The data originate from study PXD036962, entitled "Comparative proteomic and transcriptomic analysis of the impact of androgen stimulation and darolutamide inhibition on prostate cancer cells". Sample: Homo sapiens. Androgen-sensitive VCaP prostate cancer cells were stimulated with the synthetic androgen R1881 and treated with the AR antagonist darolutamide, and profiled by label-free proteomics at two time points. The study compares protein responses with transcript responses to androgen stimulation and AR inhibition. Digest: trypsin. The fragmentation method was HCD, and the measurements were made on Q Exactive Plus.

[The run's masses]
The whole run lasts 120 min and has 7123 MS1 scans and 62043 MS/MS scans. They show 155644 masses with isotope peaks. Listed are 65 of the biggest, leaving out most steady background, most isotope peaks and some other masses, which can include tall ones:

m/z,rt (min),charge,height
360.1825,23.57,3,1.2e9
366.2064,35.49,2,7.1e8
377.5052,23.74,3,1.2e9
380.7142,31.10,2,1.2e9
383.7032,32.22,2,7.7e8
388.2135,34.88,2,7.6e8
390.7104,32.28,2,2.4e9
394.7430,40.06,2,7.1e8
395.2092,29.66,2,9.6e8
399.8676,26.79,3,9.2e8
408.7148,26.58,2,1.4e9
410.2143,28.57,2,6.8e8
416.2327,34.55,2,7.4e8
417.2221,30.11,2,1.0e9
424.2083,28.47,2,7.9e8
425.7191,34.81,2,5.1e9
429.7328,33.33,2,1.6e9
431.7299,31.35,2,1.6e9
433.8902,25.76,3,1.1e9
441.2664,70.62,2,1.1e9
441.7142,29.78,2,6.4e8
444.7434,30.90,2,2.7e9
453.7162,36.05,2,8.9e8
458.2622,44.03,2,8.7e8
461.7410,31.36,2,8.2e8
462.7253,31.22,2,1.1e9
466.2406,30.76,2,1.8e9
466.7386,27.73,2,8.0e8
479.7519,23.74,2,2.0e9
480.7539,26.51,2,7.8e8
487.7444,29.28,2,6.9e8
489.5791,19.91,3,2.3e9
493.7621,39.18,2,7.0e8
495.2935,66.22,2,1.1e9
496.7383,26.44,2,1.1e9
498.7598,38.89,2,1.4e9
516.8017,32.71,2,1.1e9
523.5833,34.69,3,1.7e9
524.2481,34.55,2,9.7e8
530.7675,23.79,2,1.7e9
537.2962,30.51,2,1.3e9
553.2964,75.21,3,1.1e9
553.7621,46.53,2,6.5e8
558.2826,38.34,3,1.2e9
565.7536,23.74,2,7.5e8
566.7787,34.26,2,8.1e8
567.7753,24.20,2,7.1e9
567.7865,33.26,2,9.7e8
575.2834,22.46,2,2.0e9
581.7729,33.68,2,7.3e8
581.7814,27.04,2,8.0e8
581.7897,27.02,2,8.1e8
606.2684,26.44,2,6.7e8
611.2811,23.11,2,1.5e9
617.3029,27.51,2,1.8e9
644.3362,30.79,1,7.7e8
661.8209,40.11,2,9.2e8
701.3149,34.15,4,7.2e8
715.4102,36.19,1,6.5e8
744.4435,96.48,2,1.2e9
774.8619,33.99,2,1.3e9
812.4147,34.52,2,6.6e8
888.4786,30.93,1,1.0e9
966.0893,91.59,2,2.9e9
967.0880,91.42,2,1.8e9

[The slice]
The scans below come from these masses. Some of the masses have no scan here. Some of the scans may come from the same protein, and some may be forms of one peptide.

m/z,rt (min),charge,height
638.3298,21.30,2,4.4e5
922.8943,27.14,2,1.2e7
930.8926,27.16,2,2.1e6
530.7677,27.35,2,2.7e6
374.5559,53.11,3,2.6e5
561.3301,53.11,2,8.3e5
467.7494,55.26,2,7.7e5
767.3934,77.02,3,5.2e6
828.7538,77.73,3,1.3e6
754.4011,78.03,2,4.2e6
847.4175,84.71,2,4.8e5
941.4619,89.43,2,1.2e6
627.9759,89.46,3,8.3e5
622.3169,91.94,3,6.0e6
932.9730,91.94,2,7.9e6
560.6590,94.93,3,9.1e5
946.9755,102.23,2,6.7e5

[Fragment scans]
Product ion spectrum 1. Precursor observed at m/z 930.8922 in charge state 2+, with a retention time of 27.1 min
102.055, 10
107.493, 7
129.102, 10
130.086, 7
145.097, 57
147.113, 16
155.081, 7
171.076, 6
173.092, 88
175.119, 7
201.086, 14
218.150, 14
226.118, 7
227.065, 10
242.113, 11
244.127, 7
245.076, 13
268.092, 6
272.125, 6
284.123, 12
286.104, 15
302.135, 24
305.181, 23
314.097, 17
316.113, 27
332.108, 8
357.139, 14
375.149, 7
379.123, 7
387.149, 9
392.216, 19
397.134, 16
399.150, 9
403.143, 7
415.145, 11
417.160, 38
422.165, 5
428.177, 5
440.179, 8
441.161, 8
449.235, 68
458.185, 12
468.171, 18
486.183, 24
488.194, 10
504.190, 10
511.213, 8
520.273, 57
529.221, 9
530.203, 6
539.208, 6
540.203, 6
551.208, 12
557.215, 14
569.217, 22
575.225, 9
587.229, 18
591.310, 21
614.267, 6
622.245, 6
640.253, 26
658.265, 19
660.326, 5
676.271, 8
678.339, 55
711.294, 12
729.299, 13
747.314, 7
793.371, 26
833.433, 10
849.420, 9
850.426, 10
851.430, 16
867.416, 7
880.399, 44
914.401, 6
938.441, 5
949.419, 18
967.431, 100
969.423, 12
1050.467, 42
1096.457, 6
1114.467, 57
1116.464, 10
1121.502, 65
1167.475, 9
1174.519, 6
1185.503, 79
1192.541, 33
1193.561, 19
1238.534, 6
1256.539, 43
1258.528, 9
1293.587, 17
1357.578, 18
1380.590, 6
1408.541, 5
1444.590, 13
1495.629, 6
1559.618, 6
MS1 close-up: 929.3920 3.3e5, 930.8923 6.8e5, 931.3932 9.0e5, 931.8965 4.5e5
Fragment ions: {"y1": 147.113, "y2": 218.150, "y3": 305.181, "y4": 392.216, "y5": 449.235, "y6": 520.273, "y7": 591.310, "y8": 678.339, "y9": 793.371, "y10": 880.399, "y11": 967.431, "y12": 1114.467, "y13": 1185.503, "y14": 1256.539, "y15": 1357.578, "b2": 173.092, "b3": 302.135, "b4": 417.160, "b5": 504.190, "b7": 676.271, "b8": 747.314, "y1-18": 129.102, "y1-17": 130.086, "y8-18": 660.326, "y11-18": 949.419, "y12-64": 1050.467, "y12-18": 1096.457, "y13-64": 1121.502, "y14-64": 1192.541, "y14-18": 1238.534, "y15-64": 1293.587, "b2-18": 155.081, "b3-18": 284.123, "b4-18": 399.150, "b5-18": 486.183, "b6-18": 587.229, "b7-18": 658.265, "b8-18": 729.299, "a2": 145.097, "internal AE": 201.086, "internal TAA-18": 226.118, "internal ED-18": 227.065, "internal TAA": 244.127, "internal ED": 245.076, "internal EDS-18": 314.097, "internal AED": 316.113, "internal EDS": 332.108, "internal DSTA": 375.149, "internal AEDS": 403.143, "immonium E": 102.055}
Plausible peptides:
#1 TAEDSTAAM[Oxidation]SSDSAAGSSAK (firm)

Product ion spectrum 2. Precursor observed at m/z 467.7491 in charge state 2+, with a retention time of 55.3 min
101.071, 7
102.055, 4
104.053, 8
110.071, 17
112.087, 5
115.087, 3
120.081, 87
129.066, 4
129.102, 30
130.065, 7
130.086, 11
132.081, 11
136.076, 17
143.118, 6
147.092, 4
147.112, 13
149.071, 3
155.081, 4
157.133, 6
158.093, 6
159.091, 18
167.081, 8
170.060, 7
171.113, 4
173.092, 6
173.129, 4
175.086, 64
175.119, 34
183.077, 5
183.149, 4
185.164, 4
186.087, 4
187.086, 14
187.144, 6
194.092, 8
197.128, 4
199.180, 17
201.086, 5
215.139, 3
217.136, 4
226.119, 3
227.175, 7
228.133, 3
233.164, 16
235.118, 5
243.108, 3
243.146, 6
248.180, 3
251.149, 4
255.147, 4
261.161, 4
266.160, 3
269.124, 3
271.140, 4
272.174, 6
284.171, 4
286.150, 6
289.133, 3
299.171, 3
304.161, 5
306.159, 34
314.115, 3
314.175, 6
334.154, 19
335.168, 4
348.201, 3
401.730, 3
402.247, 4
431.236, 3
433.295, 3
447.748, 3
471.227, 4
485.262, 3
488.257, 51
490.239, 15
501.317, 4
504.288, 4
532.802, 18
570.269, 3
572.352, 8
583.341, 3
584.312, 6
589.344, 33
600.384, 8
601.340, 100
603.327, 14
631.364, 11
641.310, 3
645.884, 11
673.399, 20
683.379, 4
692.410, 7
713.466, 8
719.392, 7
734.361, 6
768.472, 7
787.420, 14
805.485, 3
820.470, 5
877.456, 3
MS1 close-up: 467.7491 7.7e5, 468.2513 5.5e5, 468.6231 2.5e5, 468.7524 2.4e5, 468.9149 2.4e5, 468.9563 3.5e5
Fragment ions: {"y1": 175.119, "y3": 431.236, "y4": 488.257, "y5": 601.340, "y6": 787.420, "b2": 334.154, "y1-17": 158.093, "y2-17": 286.150, "y4-17": 471.227, "y5-17": 584.312, "a2": 306.159, "internal LGQ": 299.171, "immonium Q": 101.071, "immonium R-17": 112.087, "immonium F": 120.081, "immonium W": 159.091}
Plausible peptides:
#1 FWLGQQR (firm)
Probable co-eluting peptide: IFTAVLNR [z=2] - b2 261.161, y3 402.247, y4 501.317, y5 572.352, y6 673.399, y7 820.470

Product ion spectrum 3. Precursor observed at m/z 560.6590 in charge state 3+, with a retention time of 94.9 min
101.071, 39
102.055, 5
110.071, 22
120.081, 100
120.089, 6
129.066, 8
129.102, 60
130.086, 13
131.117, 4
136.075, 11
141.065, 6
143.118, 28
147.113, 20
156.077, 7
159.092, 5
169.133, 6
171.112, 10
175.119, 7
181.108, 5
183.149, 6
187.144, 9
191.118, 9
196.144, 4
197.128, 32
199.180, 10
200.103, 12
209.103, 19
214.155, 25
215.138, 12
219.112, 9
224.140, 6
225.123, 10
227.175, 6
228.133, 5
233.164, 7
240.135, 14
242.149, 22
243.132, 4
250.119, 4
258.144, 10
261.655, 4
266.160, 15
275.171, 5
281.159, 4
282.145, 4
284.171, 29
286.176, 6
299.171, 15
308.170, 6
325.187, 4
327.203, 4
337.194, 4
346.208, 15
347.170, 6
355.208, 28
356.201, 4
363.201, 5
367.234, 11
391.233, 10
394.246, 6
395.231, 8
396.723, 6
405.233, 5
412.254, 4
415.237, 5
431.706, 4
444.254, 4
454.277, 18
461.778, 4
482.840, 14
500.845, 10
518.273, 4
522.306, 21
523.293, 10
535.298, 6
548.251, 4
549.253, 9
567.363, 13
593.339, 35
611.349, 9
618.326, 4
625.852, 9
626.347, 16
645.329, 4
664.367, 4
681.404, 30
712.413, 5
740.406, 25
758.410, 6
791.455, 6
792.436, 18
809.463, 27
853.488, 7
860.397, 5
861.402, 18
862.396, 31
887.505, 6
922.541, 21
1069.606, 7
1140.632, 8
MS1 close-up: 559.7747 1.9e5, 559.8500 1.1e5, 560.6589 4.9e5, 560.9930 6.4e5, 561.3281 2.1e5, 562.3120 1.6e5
Fragment ions: {"y1": 147.113, "y2": 284.171, "y3": 355.208, "y4": 454.277, "y5": 567.363, "y6": 681.404, "y7": 809.463, "y7^2": 405.233, "y8": 922.541, "y8^2": 461.778, "y9": 1069.606, "b2": 242.149, "b3": 299.171, "b4": 412.254, "b6": 611.349, "b7": 758.410, "y1-18": 129.102, "y1-17": 130.086, "y2-18": 266.160, "y7-17": 792.436, "y7-17^2": 396.723, "y11-17^2": 626.347, "b2-18": 224.140, "b2-17": 225.123, "b3-18": 281.159, "b3-17": 282.145, "b4-18": 394.246, "b4-17": 395.231, "b5-18": 522.306, "b6-18": 593.339, "b7-18": 740.406, "b8-18": 853.488, "a1": 101.071, "a2": 214.155, "internal LG-28": 143.118, "internal LG": 171.112, "internal AH-28": 181.108, "internal AF-28": 191.118, "internal QA": 200.103, "internal AH": 209.103, "internal AF": 219.112, "internal NL": 228.133, "internal VAH": 308.170, "internal NLV": 327.203, "internal QAF": 347.170, "immonium H": 110.071, "immonium F": 120.081}
Plausible peptides:
#1 QLGLQAFLQNLVAHK (firm)

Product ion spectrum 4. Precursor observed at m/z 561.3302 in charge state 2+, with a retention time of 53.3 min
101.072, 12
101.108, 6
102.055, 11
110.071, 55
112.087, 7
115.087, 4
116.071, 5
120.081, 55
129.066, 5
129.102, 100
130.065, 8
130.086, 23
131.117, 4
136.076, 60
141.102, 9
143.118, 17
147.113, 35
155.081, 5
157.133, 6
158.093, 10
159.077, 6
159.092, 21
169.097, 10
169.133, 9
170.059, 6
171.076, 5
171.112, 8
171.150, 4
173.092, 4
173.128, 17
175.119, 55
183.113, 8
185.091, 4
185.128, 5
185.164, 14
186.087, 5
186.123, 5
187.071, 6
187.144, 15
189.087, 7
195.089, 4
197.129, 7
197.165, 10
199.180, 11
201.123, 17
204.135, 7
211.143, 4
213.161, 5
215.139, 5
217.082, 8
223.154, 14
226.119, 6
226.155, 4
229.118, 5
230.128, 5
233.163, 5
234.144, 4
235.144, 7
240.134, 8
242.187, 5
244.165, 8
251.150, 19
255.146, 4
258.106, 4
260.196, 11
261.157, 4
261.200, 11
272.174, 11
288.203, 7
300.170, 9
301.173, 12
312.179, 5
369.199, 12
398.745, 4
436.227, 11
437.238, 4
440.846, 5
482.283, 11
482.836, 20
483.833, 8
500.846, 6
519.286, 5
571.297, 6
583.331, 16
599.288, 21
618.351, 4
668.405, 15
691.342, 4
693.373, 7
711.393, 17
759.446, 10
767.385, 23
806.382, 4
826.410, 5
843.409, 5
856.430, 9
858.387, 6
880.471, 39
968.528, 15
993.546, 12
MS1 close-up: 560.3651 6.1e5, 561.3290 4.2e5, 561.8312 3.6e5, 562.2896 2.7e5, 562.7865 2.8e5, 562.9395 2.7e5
Fragment ions: {"y1": 175.119, "y2": 288.203, "y6": 767.385, "y7": 880.471, "y8": 993.546, "b2": 242.187, "y1-17": 158.093, "a1": 101.108, "immonium Q": 101.072, "immonium R-17": 112.087, "immonium Y": 136.076}
Plausible peptides:
#1 KILGYMQLR (firm)
Probable co-eluting peptide: HIANYISGIQTIGHR [z=3] - b2 251.150, y2 312.179, y3 369.199, b4 436.227, y4 482.283, y5 583.331, y6 711.393, b8 856.430, y9 968.528

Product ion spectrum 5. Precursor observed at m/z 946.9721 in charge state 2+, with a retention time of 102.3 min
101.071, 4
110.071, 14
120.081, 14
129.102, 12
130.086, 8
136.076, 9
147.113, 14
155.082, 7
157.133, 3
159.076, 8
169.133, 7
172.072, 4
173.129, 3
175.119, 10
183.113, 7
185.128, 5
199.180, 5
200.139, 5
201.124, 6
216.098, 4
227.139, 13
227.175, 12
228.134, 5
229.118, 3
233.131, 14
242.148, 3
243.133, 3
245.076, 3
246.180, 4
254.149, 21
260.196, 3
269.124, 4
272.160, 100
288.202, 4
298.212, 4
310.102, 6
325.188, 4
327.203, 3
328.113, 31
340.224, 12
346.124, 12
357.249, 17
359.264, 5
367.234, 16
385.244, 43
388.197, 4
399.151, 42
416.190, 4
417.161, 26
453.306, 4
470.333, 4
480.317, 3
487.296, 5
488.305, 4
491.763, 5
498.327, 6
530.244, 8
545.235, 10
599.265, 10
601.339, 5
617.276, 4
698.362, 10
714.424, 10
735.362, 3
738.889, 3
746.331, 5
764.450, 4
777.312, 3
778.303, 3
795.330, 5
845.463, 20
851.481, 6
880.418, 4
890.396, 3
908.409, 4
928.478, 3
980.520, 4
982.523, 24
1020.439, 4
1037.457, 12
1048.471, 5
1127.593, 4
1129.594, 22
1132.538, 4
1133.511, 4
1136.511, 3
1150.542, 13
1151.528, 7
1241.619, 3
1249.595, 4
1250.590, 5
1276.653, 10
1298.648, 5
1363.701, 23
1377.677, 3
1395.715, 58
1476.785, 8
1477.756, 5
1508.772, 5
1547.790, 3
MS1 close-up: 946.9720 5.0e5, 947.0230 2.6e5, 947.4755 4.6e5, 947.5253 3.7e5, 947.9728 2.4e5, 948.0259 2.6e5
Fragment ions: {"y1": 175.119, "y2": 288.202, "y5": 487.296, "y6": 601.339, "y7": 714.424, "y8": 845.463, "y9": 982.523, "y9^2": 491.763, "y10": 1129.594, "y11": 1276.653, "y12": 1363.701, "y13": 1476.785, "y13^2": 738.889, "b2": 245.076, "b3": 346.124, "b4": 417.161, "b5": 530.244, "b6": 617.276, "b9": 1048.471, "b3-18": 328.113, "b4-18": 399.151, "b6-18": 599.265, "b7-18": 746.331, "internal ALS-18": 254.149, "internal ALS": 272.160, "immonium H": 110.071, "immonium F": 120.081}
Plausible peptides:
#1 [Formyl]-DTTALSFFHMLNGAALR (fair)
#2 DT[Formyl]TALSFFHMLNGAALR (speculative)
Too few site-determining ions to place the modification firmly.

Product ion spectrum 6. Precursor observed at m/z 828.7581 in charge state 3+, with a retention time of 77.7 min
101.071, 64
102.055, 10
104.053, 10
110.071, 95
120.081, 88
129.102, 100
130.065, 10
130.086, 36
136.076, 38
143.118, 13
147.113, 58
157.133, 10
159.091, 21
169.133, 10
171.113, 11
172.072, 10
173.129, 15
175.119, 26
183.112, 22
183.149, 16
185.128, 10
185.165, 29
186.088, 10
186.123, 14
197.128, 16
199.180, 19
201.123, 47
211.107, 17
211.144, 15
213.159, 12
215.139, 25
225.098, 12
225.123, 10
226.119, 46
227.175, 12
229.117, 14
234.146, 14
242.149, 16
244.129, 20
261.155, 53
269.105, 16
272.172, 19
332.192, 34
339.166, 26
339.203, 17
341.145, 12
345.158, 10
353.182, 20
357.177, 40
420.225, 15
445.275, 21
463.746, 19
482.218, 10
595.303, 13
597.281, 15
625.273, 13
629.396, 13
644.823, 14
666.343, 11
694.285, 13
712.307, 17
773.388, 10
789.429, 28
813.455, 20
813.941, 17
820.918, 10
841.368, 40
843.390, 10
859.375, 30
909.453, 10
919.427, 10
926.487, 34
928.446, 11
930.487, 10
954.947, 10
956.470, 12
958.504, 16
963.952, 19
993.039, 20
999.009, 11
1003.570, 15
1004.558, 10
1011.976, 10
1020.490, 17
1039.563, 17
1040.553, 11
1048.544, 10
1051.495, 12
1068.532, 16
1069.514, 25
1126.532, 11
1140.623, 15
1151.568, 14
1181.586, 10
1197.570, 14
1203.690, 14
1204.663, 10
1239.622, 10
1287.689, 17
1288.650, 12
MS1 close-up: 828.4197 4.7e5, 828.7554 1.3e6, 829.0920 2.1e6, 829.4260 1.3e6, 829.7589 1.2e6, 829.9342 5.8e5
Fragment ions: {"y1": 147.113, "y2": 261.155, "y3": 332.192, "y4": 445.275, "y6": 629.396, "y7": 789.429, "y8": 926.487, "y8^2": 463.746, "y9": 1039.563, "y10": 1140.623, "y11": 1287.689, "y14^2": 813.455, "y16^2": 930.487, "y17^2": 999.009, "b2": 229.117, "b3": 357.177, "b5": 625.273, "b6": 712.307, "b7": 859.375, "b9": 1069.514, "b10": 1197.570, "b15^2": 928.446, "b16^2": 963.952, "b17^2": 1020.490, "y1-18": 129.102, "y1-17": 130.086, "y2-17": 244.129, "y8-17": 909.453, "b2-18": 211.107, "b3-18": 339.166, "b6-18": 694.285, "b7-18": 841.368, "b9-18": 1051.495, "b15-18^2": 919.427, "b16-18^2": 954.947, "b17-17^2": 1011.976, "b18-17^2": 1068.532, "a1": 102.055, "a2": 201.123, "a5": 597.281, "internal AL-28": 157.133, "internal PL-28": 183.149, "internal AL": 185.128, "internal AN": 186.088, "internal TL-18": 197.128, "internal LL-28": 199.180, "internal PL": 211.144, "internal TL": 215.139, "internal HS": 225.098, "internal LL": 227.175, "internal LQ": 242.149, "internal MH": 269.105, "internal PLQ": 339.203, "internal C[Carbamidomethyl]AL": 345.158, "internal LHC[Carbamidomethyl]A": 482.218, "immonium Q": 101.071, "immonium M": 104.053, "immonium H": 110.071, "immonium F": 120.081}
Plausible peptides:
#1 EVQMHSFPLQFTLHC[Carbamidomethyl]ALLANK (firm)

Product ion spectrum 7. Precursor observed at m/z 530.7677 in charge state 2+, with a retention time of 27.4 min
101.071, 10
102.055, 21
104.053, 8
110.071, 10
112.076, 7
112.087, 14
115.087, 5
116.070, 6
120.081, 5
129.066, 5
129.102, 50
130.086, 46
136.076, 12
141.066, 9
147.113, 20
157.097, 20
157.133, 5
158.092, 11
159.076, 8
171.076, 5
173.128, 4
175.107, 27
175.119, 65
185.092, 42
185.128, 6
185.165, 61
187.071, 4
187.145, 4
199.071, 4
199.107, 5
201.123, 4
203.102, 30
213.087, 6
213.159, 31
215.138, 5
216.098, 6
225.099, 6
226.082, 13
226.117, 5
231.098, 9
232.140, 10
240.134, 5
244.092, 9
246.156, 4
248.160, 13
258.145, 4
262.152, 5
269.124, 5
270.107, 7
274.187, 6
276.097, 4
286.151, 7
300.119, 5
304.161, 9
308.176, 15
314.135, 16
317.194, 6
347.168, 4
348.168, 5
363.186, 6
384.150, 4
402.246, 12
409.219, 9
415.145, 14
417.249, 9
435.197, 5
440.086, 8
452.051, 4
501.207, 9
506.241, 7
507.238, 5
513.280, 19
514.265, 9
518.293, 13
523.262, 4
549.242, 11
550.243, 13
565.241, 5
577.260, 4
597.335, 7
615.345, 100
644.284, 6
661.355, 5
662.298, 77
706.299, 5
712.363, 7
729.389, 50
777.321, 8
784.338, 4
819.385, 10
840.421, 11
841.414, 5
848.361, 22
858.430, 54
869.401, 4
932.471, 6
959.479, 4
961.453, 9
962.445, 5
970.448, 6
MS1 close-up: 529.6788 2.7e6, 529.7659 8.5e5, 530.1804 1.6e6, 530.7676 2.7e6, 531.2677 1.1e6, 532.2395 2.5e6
Fragment ions: {"y1": 175.119, "y2": 304.161, "y3": 417.249, "y4": 518.293, "y5": 615.345, "y5^2": 308.176, "y6": 729.389, "y7": 858.430, "y8": 959.479, "b2": 203.102, "b6": 644.284, "y1-17": 158.092, "y2-18": 286.151, "y5-18": 597.335, "y6-17": 712.363, "y7-18": 840.421, "b2-18": 185.092, "b3-18": 314.135, "a2": 175.107, "immonium E": 102.055, "immonium R-17": 112.087}
Plausible peptides:
#1 TTENPTLER (firm)
Probable co-eluting peptide: VLADPSDDTK [z=2] - y1 147.113, b2 213.159, y2 248.160, y3 363.186, y6 662.298, y7 777.321, y8 848.361, y9 961.453

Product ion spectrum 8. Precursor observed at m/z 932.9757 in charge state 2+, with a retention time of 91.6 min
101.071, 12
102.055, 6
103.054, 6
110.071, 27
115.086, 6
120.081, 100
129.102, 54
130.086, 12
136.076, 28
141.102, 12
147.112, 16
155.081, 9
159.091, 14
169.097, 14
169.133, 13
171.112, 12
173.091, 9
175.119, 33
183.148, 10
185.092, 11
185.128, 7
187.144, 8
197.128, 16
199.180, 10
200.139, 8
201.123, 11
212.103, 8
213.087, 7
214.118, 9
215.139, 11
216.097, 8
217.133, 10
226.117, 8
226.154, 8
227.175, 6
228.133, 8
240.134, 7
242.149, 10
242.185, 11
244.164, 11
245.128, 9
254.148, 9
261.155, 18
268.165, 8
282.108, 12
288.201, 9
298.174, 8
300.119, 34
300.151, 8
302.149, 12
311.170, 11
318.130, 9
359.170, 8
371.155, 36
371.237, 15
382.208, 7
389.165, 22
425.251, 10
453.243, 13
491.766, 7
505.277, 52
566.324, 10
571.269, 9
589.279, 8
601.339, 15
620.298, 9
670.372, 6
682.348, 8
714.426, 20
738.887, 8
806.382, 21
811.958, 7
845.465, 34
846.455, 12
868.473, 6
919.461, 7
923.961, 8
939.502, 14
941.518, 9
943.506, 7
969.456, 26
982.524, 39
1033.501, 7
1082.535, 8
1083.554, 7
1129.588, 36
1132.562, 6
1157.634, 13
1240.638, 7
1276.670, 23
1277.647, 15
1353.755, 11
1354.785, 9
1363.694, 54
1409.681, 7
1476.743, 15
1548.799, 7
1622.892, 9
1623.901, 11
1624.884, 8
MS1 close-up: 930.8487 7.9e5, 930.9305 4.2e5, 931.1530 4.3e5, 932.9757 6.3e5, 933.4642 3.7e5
Fragment ions: {"y1": 175.119, "y2": 288.201, "y6": 601.339, "y7": 714.426, "y8": 845.465, "y9": 982.524, "y9^2": 491.766, "y10": 1129.588, "y11": 1276.670, "y12": 1363.694, "y12^2": 682.348, "y13^2": 738.887, "b3": 318.130, "b4": 389.165, "b6": 589.279, "b3-18": 300.119, "b4-18": 371.155, "b6-18": 571.269, "parent-18^2": 923.961, "immonium H": 110.071, "immonium F": 120.081}
Plausible peptides:
#1 DTTALSFFHMLNGAALR (firm)

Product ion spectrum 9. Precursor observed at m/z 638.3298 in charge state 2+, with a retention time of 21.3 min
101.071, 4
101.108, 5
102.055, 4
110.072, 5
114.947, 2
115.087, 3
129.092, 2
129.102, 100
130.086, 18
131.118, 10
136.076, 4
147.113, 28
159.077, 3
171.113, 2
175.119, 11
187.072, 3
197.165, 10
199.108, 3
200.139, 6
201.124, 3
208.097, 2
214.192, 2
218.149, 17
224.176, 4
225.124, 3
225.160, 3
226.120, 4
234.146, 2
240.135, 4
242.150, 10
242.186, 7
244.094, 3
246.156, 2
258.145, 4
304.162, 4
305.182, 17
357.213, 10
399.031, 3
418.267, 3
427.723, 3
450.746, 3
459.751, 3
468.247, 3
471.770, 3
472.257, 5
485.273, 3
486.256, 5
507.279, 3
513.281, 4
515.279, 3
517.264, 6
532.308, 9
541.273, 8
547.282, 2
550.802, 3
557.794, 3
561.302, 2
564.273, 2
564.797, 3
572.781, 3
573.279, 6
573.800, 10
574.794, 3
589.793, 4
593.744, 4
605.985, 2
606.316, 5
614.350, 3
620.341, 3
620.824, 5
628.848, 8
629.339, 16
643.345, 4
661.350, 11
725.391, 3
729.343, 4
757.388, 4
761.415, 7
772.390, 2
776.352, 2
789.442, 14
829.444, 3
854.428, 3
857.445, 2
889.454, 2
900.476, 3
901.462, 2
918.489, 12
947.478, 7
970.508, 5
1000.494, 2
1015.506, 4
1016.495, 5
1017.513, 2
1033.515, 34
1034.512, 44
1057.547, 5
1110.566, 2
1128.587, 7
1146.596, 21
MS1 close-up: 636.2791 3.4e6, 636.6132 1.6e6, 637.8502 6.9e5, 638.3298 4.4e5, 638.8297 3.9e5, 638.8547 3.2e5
Fragment ions: {"y1": 175.119, "y2": 304.162, "y4": 561.302, "y6": 761.415, "y8": 947.478, "y9": 1034.512, "b2": 242.150, "y9-18": 1016.495, "y10-18^2": 572.781, "y10-17^2": 573.279, "b2-17": 225.124, "immonium Q": 101.071, "immonium K": 101.108, "immonium E": 102.055}
Plausible peptides:
#1 LQSGEVTKEER (good)
Probable co-eluting peptide: KLDEKENLSAK [z=2] - y1 147.113, y2 218.149, b2 242.186, y3 305.182, b3 357.213, y4 418.267, b4 486.256, y5 532.308, b5 614.350, y6 661.350, y7 789.442, y8 918.489, y9 1033.515, b9 1057.547, b10 1128.587, y10 1146.596

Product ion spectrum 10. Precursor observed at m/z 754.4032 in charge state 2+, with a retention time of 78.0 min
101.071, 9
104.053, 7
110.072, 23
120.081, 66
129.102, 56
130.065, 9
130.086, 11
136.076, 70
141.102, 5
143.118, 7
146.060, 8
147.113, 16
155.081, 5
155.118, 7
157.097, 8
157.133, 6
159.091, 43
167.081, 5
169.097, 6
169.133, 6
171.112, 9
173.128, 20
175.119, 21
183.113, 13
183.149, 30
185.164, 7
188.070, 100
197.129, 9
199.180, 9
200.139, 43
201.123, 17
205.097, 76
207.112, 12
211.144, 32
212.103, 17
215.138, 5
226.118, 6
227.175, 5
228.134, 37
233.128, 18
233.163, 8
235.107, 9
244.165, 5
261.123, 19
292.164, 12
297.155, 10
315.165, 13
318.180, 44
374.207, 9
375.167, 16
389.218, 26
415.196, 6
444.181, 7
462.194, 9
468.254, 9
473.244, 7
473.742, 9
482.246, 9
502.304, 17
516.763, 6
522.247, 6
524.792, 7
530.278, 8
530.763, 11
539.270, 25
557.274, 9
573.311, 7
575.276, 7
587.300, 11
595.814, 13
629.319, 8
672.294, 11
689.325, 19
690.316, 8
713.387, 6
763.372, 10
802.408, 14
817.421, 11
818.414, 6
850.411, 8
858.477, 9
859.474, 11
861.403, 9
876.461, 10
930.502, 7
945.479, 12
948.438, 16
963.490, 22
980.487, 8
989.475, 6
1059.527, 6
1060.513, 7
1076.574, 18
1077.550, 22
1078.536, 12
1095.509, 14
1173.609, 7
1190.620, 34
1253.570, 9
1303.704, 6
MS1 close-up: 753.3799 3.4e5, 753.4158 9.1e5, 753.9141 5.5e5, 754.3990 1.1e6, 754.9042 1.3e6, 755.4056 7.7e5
Fragment ions: {"y1": 205.097, "y2": 318.180, "b2": 211.144, "b3": 374.207, "b4": 502.304, "b7": 876.461, "b8": 963.490, "b8^2": 482.246, "b9": 1076.574, "b10": 1190.620, "b10^2": 595.814, "b11": 1303.704, "y3-17": 415.196, "y8-17": 989.475, "b8-18": 945.479, "b8-18^2": 473.244, "b8-17^2": 473.742, "b9-17^2": 530.278, "b10-17^2": 587.300, "a2": 183.149, "internal SLN-18": 297.155, "internal SLN": 315.165, "internal PNY": 375.167, "internal PYK": 389.218, "internal PNYSLN": 689.325, "internal PYKPNY": 763.372, "immonium Y": 136.076, "immonium W": 159.091}
Plausible peptides:
#1 IPYKPNYSLNLW (firm)

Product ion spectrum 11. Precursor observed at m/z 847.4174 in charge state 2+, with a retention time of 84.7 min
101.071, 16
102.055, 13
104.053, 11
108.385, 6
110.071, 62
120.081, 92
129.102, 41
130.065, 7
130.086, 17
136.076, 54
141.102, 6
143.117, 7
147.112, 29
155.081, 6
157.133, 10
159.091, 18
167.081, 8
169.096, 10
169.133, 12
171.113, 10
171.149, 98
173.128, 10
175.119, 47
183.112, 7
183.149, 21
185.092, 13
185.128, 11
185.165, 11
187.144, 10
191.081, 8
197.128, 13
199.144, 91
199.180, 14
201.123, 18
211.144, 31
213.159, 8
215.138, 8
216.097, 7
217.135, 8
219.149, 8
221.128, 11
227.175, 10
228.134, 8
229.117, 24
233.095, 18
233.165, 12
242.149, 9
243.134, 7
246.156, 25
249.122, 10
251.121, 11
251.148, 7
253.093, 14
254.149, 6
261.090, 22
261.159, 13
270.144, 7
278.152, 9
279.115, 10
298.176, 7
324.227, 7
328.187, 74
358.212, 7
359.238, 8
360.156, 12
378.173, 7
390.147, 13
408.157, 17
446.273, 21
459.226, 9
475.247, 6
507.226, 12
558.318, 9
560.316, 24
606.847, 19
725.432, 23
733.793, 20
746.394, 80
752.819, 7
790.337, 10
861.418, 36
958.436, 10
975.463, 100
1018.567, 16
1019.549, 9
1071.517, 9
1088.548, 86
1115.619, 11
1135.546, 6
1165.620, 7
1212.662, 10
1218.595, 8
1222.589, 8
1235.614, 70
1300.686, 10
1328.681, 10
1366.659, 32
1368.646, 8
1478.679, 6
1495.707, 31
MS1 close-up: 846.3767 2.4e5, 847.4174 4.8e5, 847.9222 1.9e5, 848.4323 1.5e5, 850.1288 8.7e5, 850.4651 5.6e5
Fragment ions: {"y1": 175.119, "y2": 246.156, "y3": 359.238, "y4": 446.273, "y5": 560.316, "y6": 746.394, "y7": 861.418, "y8": 975.463, "y9": 1088.548, "y10": 1235.614, "y11": 1366.659, "y12": 1495.707, "b2": 199.144, "b3": 328.187, "b4": 459.226, "y8-17": 958.436, "y9-17": 1071.517, "y10-17": 1218.595, "y12-17": 1478.679, "a2": 171.149, "internal IA-28": 157.133, "internal SI-28": 173.128, "internal SI-18": 183.112, "internal IA": 185.128, "internal SI": 201.123, "internal LN": 228.134, "internal VE": 229.117, "internal EM-28": 233.095, "internal FL-28": 233.165, "internal MF-28": 251.121, "internal EM": 261.090, "internal FL": 261.159, "internal MF": 279.115, "internal VEM": 360.156, "internal EMF-18": 390.147, "internal EMF": 408.157, "internal VEMF": 507.226, "immonium E": 102.055, "immonium M": 104.053, "immonium F": 120.081, "immonium W": 159.091}
Plausible peptides:
#1 VVEMFLNDWNSIAR (good)

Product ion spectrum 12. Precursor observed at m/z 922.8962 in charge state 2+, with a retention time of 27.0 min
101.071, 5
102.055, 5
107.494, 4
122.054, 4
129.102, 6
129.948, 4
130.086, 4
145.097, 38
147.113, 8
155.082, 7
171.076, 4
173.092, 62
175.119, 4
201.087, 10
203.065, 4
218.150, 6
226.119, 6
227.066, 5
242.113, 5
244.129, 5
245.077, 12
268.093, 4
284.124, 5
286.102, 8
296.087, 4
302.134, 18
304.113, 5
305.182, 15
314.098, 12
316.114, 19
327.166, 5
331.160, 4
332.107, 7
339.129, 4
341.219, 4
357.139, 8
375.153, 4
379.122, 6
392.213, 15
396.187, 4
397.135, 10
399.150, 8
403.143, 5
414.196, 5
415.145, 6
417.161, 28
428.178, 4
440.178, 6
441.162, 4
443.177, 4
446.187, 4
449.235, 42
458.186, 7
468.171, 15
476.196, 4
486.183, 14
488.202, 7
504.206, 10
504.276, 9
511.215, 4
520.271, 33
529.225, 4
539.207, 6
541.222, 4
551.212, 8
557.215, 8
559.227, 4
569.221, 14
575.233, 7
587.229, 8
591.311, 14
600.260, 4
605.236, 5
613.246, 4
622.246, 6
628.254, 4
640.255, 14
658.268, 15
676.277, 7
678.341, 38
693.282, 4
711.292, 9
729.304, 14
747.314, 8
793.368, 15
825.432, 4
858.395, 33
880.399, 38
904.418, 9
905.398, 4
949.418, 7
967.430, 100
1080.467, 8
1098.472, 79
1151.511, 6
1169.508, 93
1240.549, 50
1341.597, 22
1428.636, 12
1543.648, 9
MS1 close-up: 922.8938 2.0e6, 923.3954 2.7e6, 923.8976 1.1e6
Relative to scan 1, the neutral mass is about 15.99 Da lighter. The peaks in common include that scan's y4, y5, y6, y7, y8, y9, y10 and y11. Moved by the same mass: that scan's y12 to 1098.472, y13 to 1169.508, y14 to 1240.549, y15 to 1341.597.
Fragment ions: {"y1": 147.113, "y2": 218.150, "y3": 305.182, "y4": 392.213, "y5": 449.235, "y6": 520.271, "y7": 591.311, "y8": 678.341, "y9": 793.368, "y10": 880.399, "y11": 967.430, "y12": 1098.472, "y13": 1169.508, "y14": 1240.549, "y15": 1341.597, "y16": 1428.636, "y17": 1543.648, "b2": 173.092, "b3": 302.134, "b4": 417.161, "b6": 605.236, "b7": 676.277, "b8": 747.314, "y1-18": 129.102, "y1-17": 130.086, "y11-18": 949.418, "y12-18": 1080.467, "y12-17^2": 541.222, "b2-18": 155.082, "b3-18": 284.124, "b4-18": 399.150, "b5-18": 486.183, "b6-18": 587.229, "b7-18": 658.268, "b8-18": 729.304, "a2": 145.097, "internal AE": 201.087, "internal DS": 203.065, "internal TAA-18": 226.119, "internal ED-18": 227.066, "internal TAA": 244.129, "internal ED": 245.077, "internal DST-18": 286.102, "internal DST": 304.113, "internal EDS-18": 314.098, "internal AED": 316.114, "internal STAA": 331.160, "internal EDS": 332.107, "internal DSTA": 375.153, "internal AEDS": 403.143, "immonium E": 102.055}
Plausible peptides:
#1 TAEDSTAAMSSDSAAGSSAK (firm)

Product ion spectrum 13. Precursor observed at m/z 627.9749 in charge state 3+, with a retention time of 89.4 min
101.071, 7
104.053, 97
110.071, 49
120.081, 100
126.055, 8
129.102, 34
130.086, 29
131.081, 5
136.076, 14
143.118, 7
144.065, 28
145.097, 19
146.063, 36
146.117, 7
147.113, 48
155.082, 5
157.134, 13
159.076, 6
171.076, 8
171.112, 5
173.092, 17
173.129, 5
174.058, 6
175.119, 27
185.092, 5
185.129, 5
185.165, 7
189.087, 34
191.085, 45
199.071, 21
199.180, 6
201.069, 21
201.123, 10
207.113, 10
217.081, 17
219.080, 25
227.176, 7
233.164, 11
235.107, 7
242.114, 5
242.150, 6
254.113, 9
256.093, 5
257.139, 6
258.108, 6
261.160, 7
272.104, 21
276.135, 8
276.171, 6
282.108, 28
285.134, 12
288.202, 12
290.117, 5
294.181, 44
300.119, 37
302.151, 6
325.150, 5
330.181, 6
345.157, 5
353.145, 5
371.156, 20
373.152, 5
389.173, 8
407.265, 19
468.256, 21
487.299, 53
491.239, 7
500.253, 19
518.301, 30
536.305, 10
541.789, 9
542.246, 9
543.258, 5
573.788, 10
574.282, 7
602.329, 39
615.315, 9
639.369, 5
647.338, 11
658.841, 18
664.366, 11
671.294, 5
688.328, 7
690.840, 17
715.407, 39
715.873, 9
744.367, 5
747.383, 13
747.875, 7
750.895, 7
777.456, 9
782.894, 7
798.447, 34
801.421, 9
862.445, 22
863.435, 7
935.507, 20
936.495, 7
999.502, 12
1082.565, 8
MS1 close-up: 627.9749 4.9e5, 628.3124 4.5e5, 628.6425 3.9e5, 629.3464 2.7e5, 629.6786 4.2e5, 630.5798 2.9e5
Against scan 8, this peptide measures about 16.97 Da heavier. The peaks in common include scan 8's b4, y1 and y2. Moved by the same mass, divided by the ion's charge: scan 8's y8 to 862.445, y9 to 999.502, y9^2 to 500.253, y12^2 to 690.840, y13^2 to 747.383.
Fragment ions: {"y1": 175.119, "y2": 288.202, "y5": 487.299, "y6": 602.329, "y7": 715.407, "y8": 862.445, "y9": 999.502, "y9^2": 500.253, "y10^2": 573.788, "y12^2": 690.840, "y13^2": 747.383, "y14^2": 782.894, "b2": 217.081, "b4": 389.173, "y8-64": 798.447, "y9-64": 935.507, "y9-64^2": 468.256, "y10-64": 1082.565, "y10-64^2": 541.789, "y12-64^2": 658.841, "y14-64^2": 750.895, "b2-18": 199.071, "b3-18": 300.119, "b4-18": 371.156, "a2": 189.087, "internal TA-28": 145.097, "internal TA-18": 155.082, "internal AL-28": 157.134, "internal TA": 173.092, "internal LS-28": 173.129, "internal AL": 185.129, "internal LS": 201.123, "internal SF-28": 207.113, "internal SF": 235.107, "internal FH-28": 257.139, "internal FH": 285.134, "immonium M": 104.053, "immonium H": 110.071, "immonium F": 120.081}
Plausible peptides:
#1 DTTALSFFHM[Oxidation]LN[Deamidated]GAALR (firm)

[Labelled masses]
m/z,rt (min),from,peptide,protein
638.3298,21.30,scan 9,LQSGEVTKEER,KIAA1191
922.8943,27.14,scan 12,TAEDSTAAMSSDSAAGSSAK,RBM47
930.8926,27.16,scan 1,TAEDSTAAM[Oxidation]SSDSAAGSSAK,RBM47
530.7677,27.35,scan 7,TTENPTLER,ZFYVE26
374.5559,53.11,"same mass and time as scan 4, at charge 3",KILGYMQLR,MT-ND1
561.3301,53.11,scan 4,KILGYMQLR,MT-ND1
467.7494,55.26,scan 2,FWLGQQR,MED14
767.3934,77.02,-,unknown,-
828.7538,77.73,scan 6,EVQMHSFPLQFTLHC[Carbamidomethyl]ALLANK,LRPPRC
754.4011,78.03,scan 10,IPYKPNYSLNLW,OSBP
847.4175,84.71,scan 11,VVEMFLNDWNSIAR,MED14
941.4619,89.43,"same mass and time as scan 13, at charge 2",DTTALSFFHM[Oxidation]LN[Deamidated]GAALR,LRPPRC
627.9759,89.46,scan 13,DTTALSFFHM[Oxidation]LN[Deamidated]GAALR,LRPPRC
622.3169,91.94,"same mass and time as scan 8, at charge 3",DTTALSFFHMLNGAALR,LRPPRC
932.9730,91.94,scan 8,DTTALSFFHMLNGAALR,LRPPRC
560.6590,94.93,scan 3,QLGLQAFLQNLVAHK,SNX16
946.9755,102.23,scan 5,[Formyl]-DTTALSFFHMLNGAALR (site uncertain),LRPPRC

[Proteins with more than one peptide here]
- Scans 2 and 11: 2 peptides of Mediator of RNA polymerase II transcription subunit 14 (MED14, O60244). These scans cover residues 498-504 and 762-775 of its 1454 residues.
- Scans 5, 6, 8 and 13: 2 peptides of Leucine-rich PPR motif-containing protein, mitochondrial (LRPPRC, P42704). These scans cover residues 399-419 and 783-799 of its 1394 residues.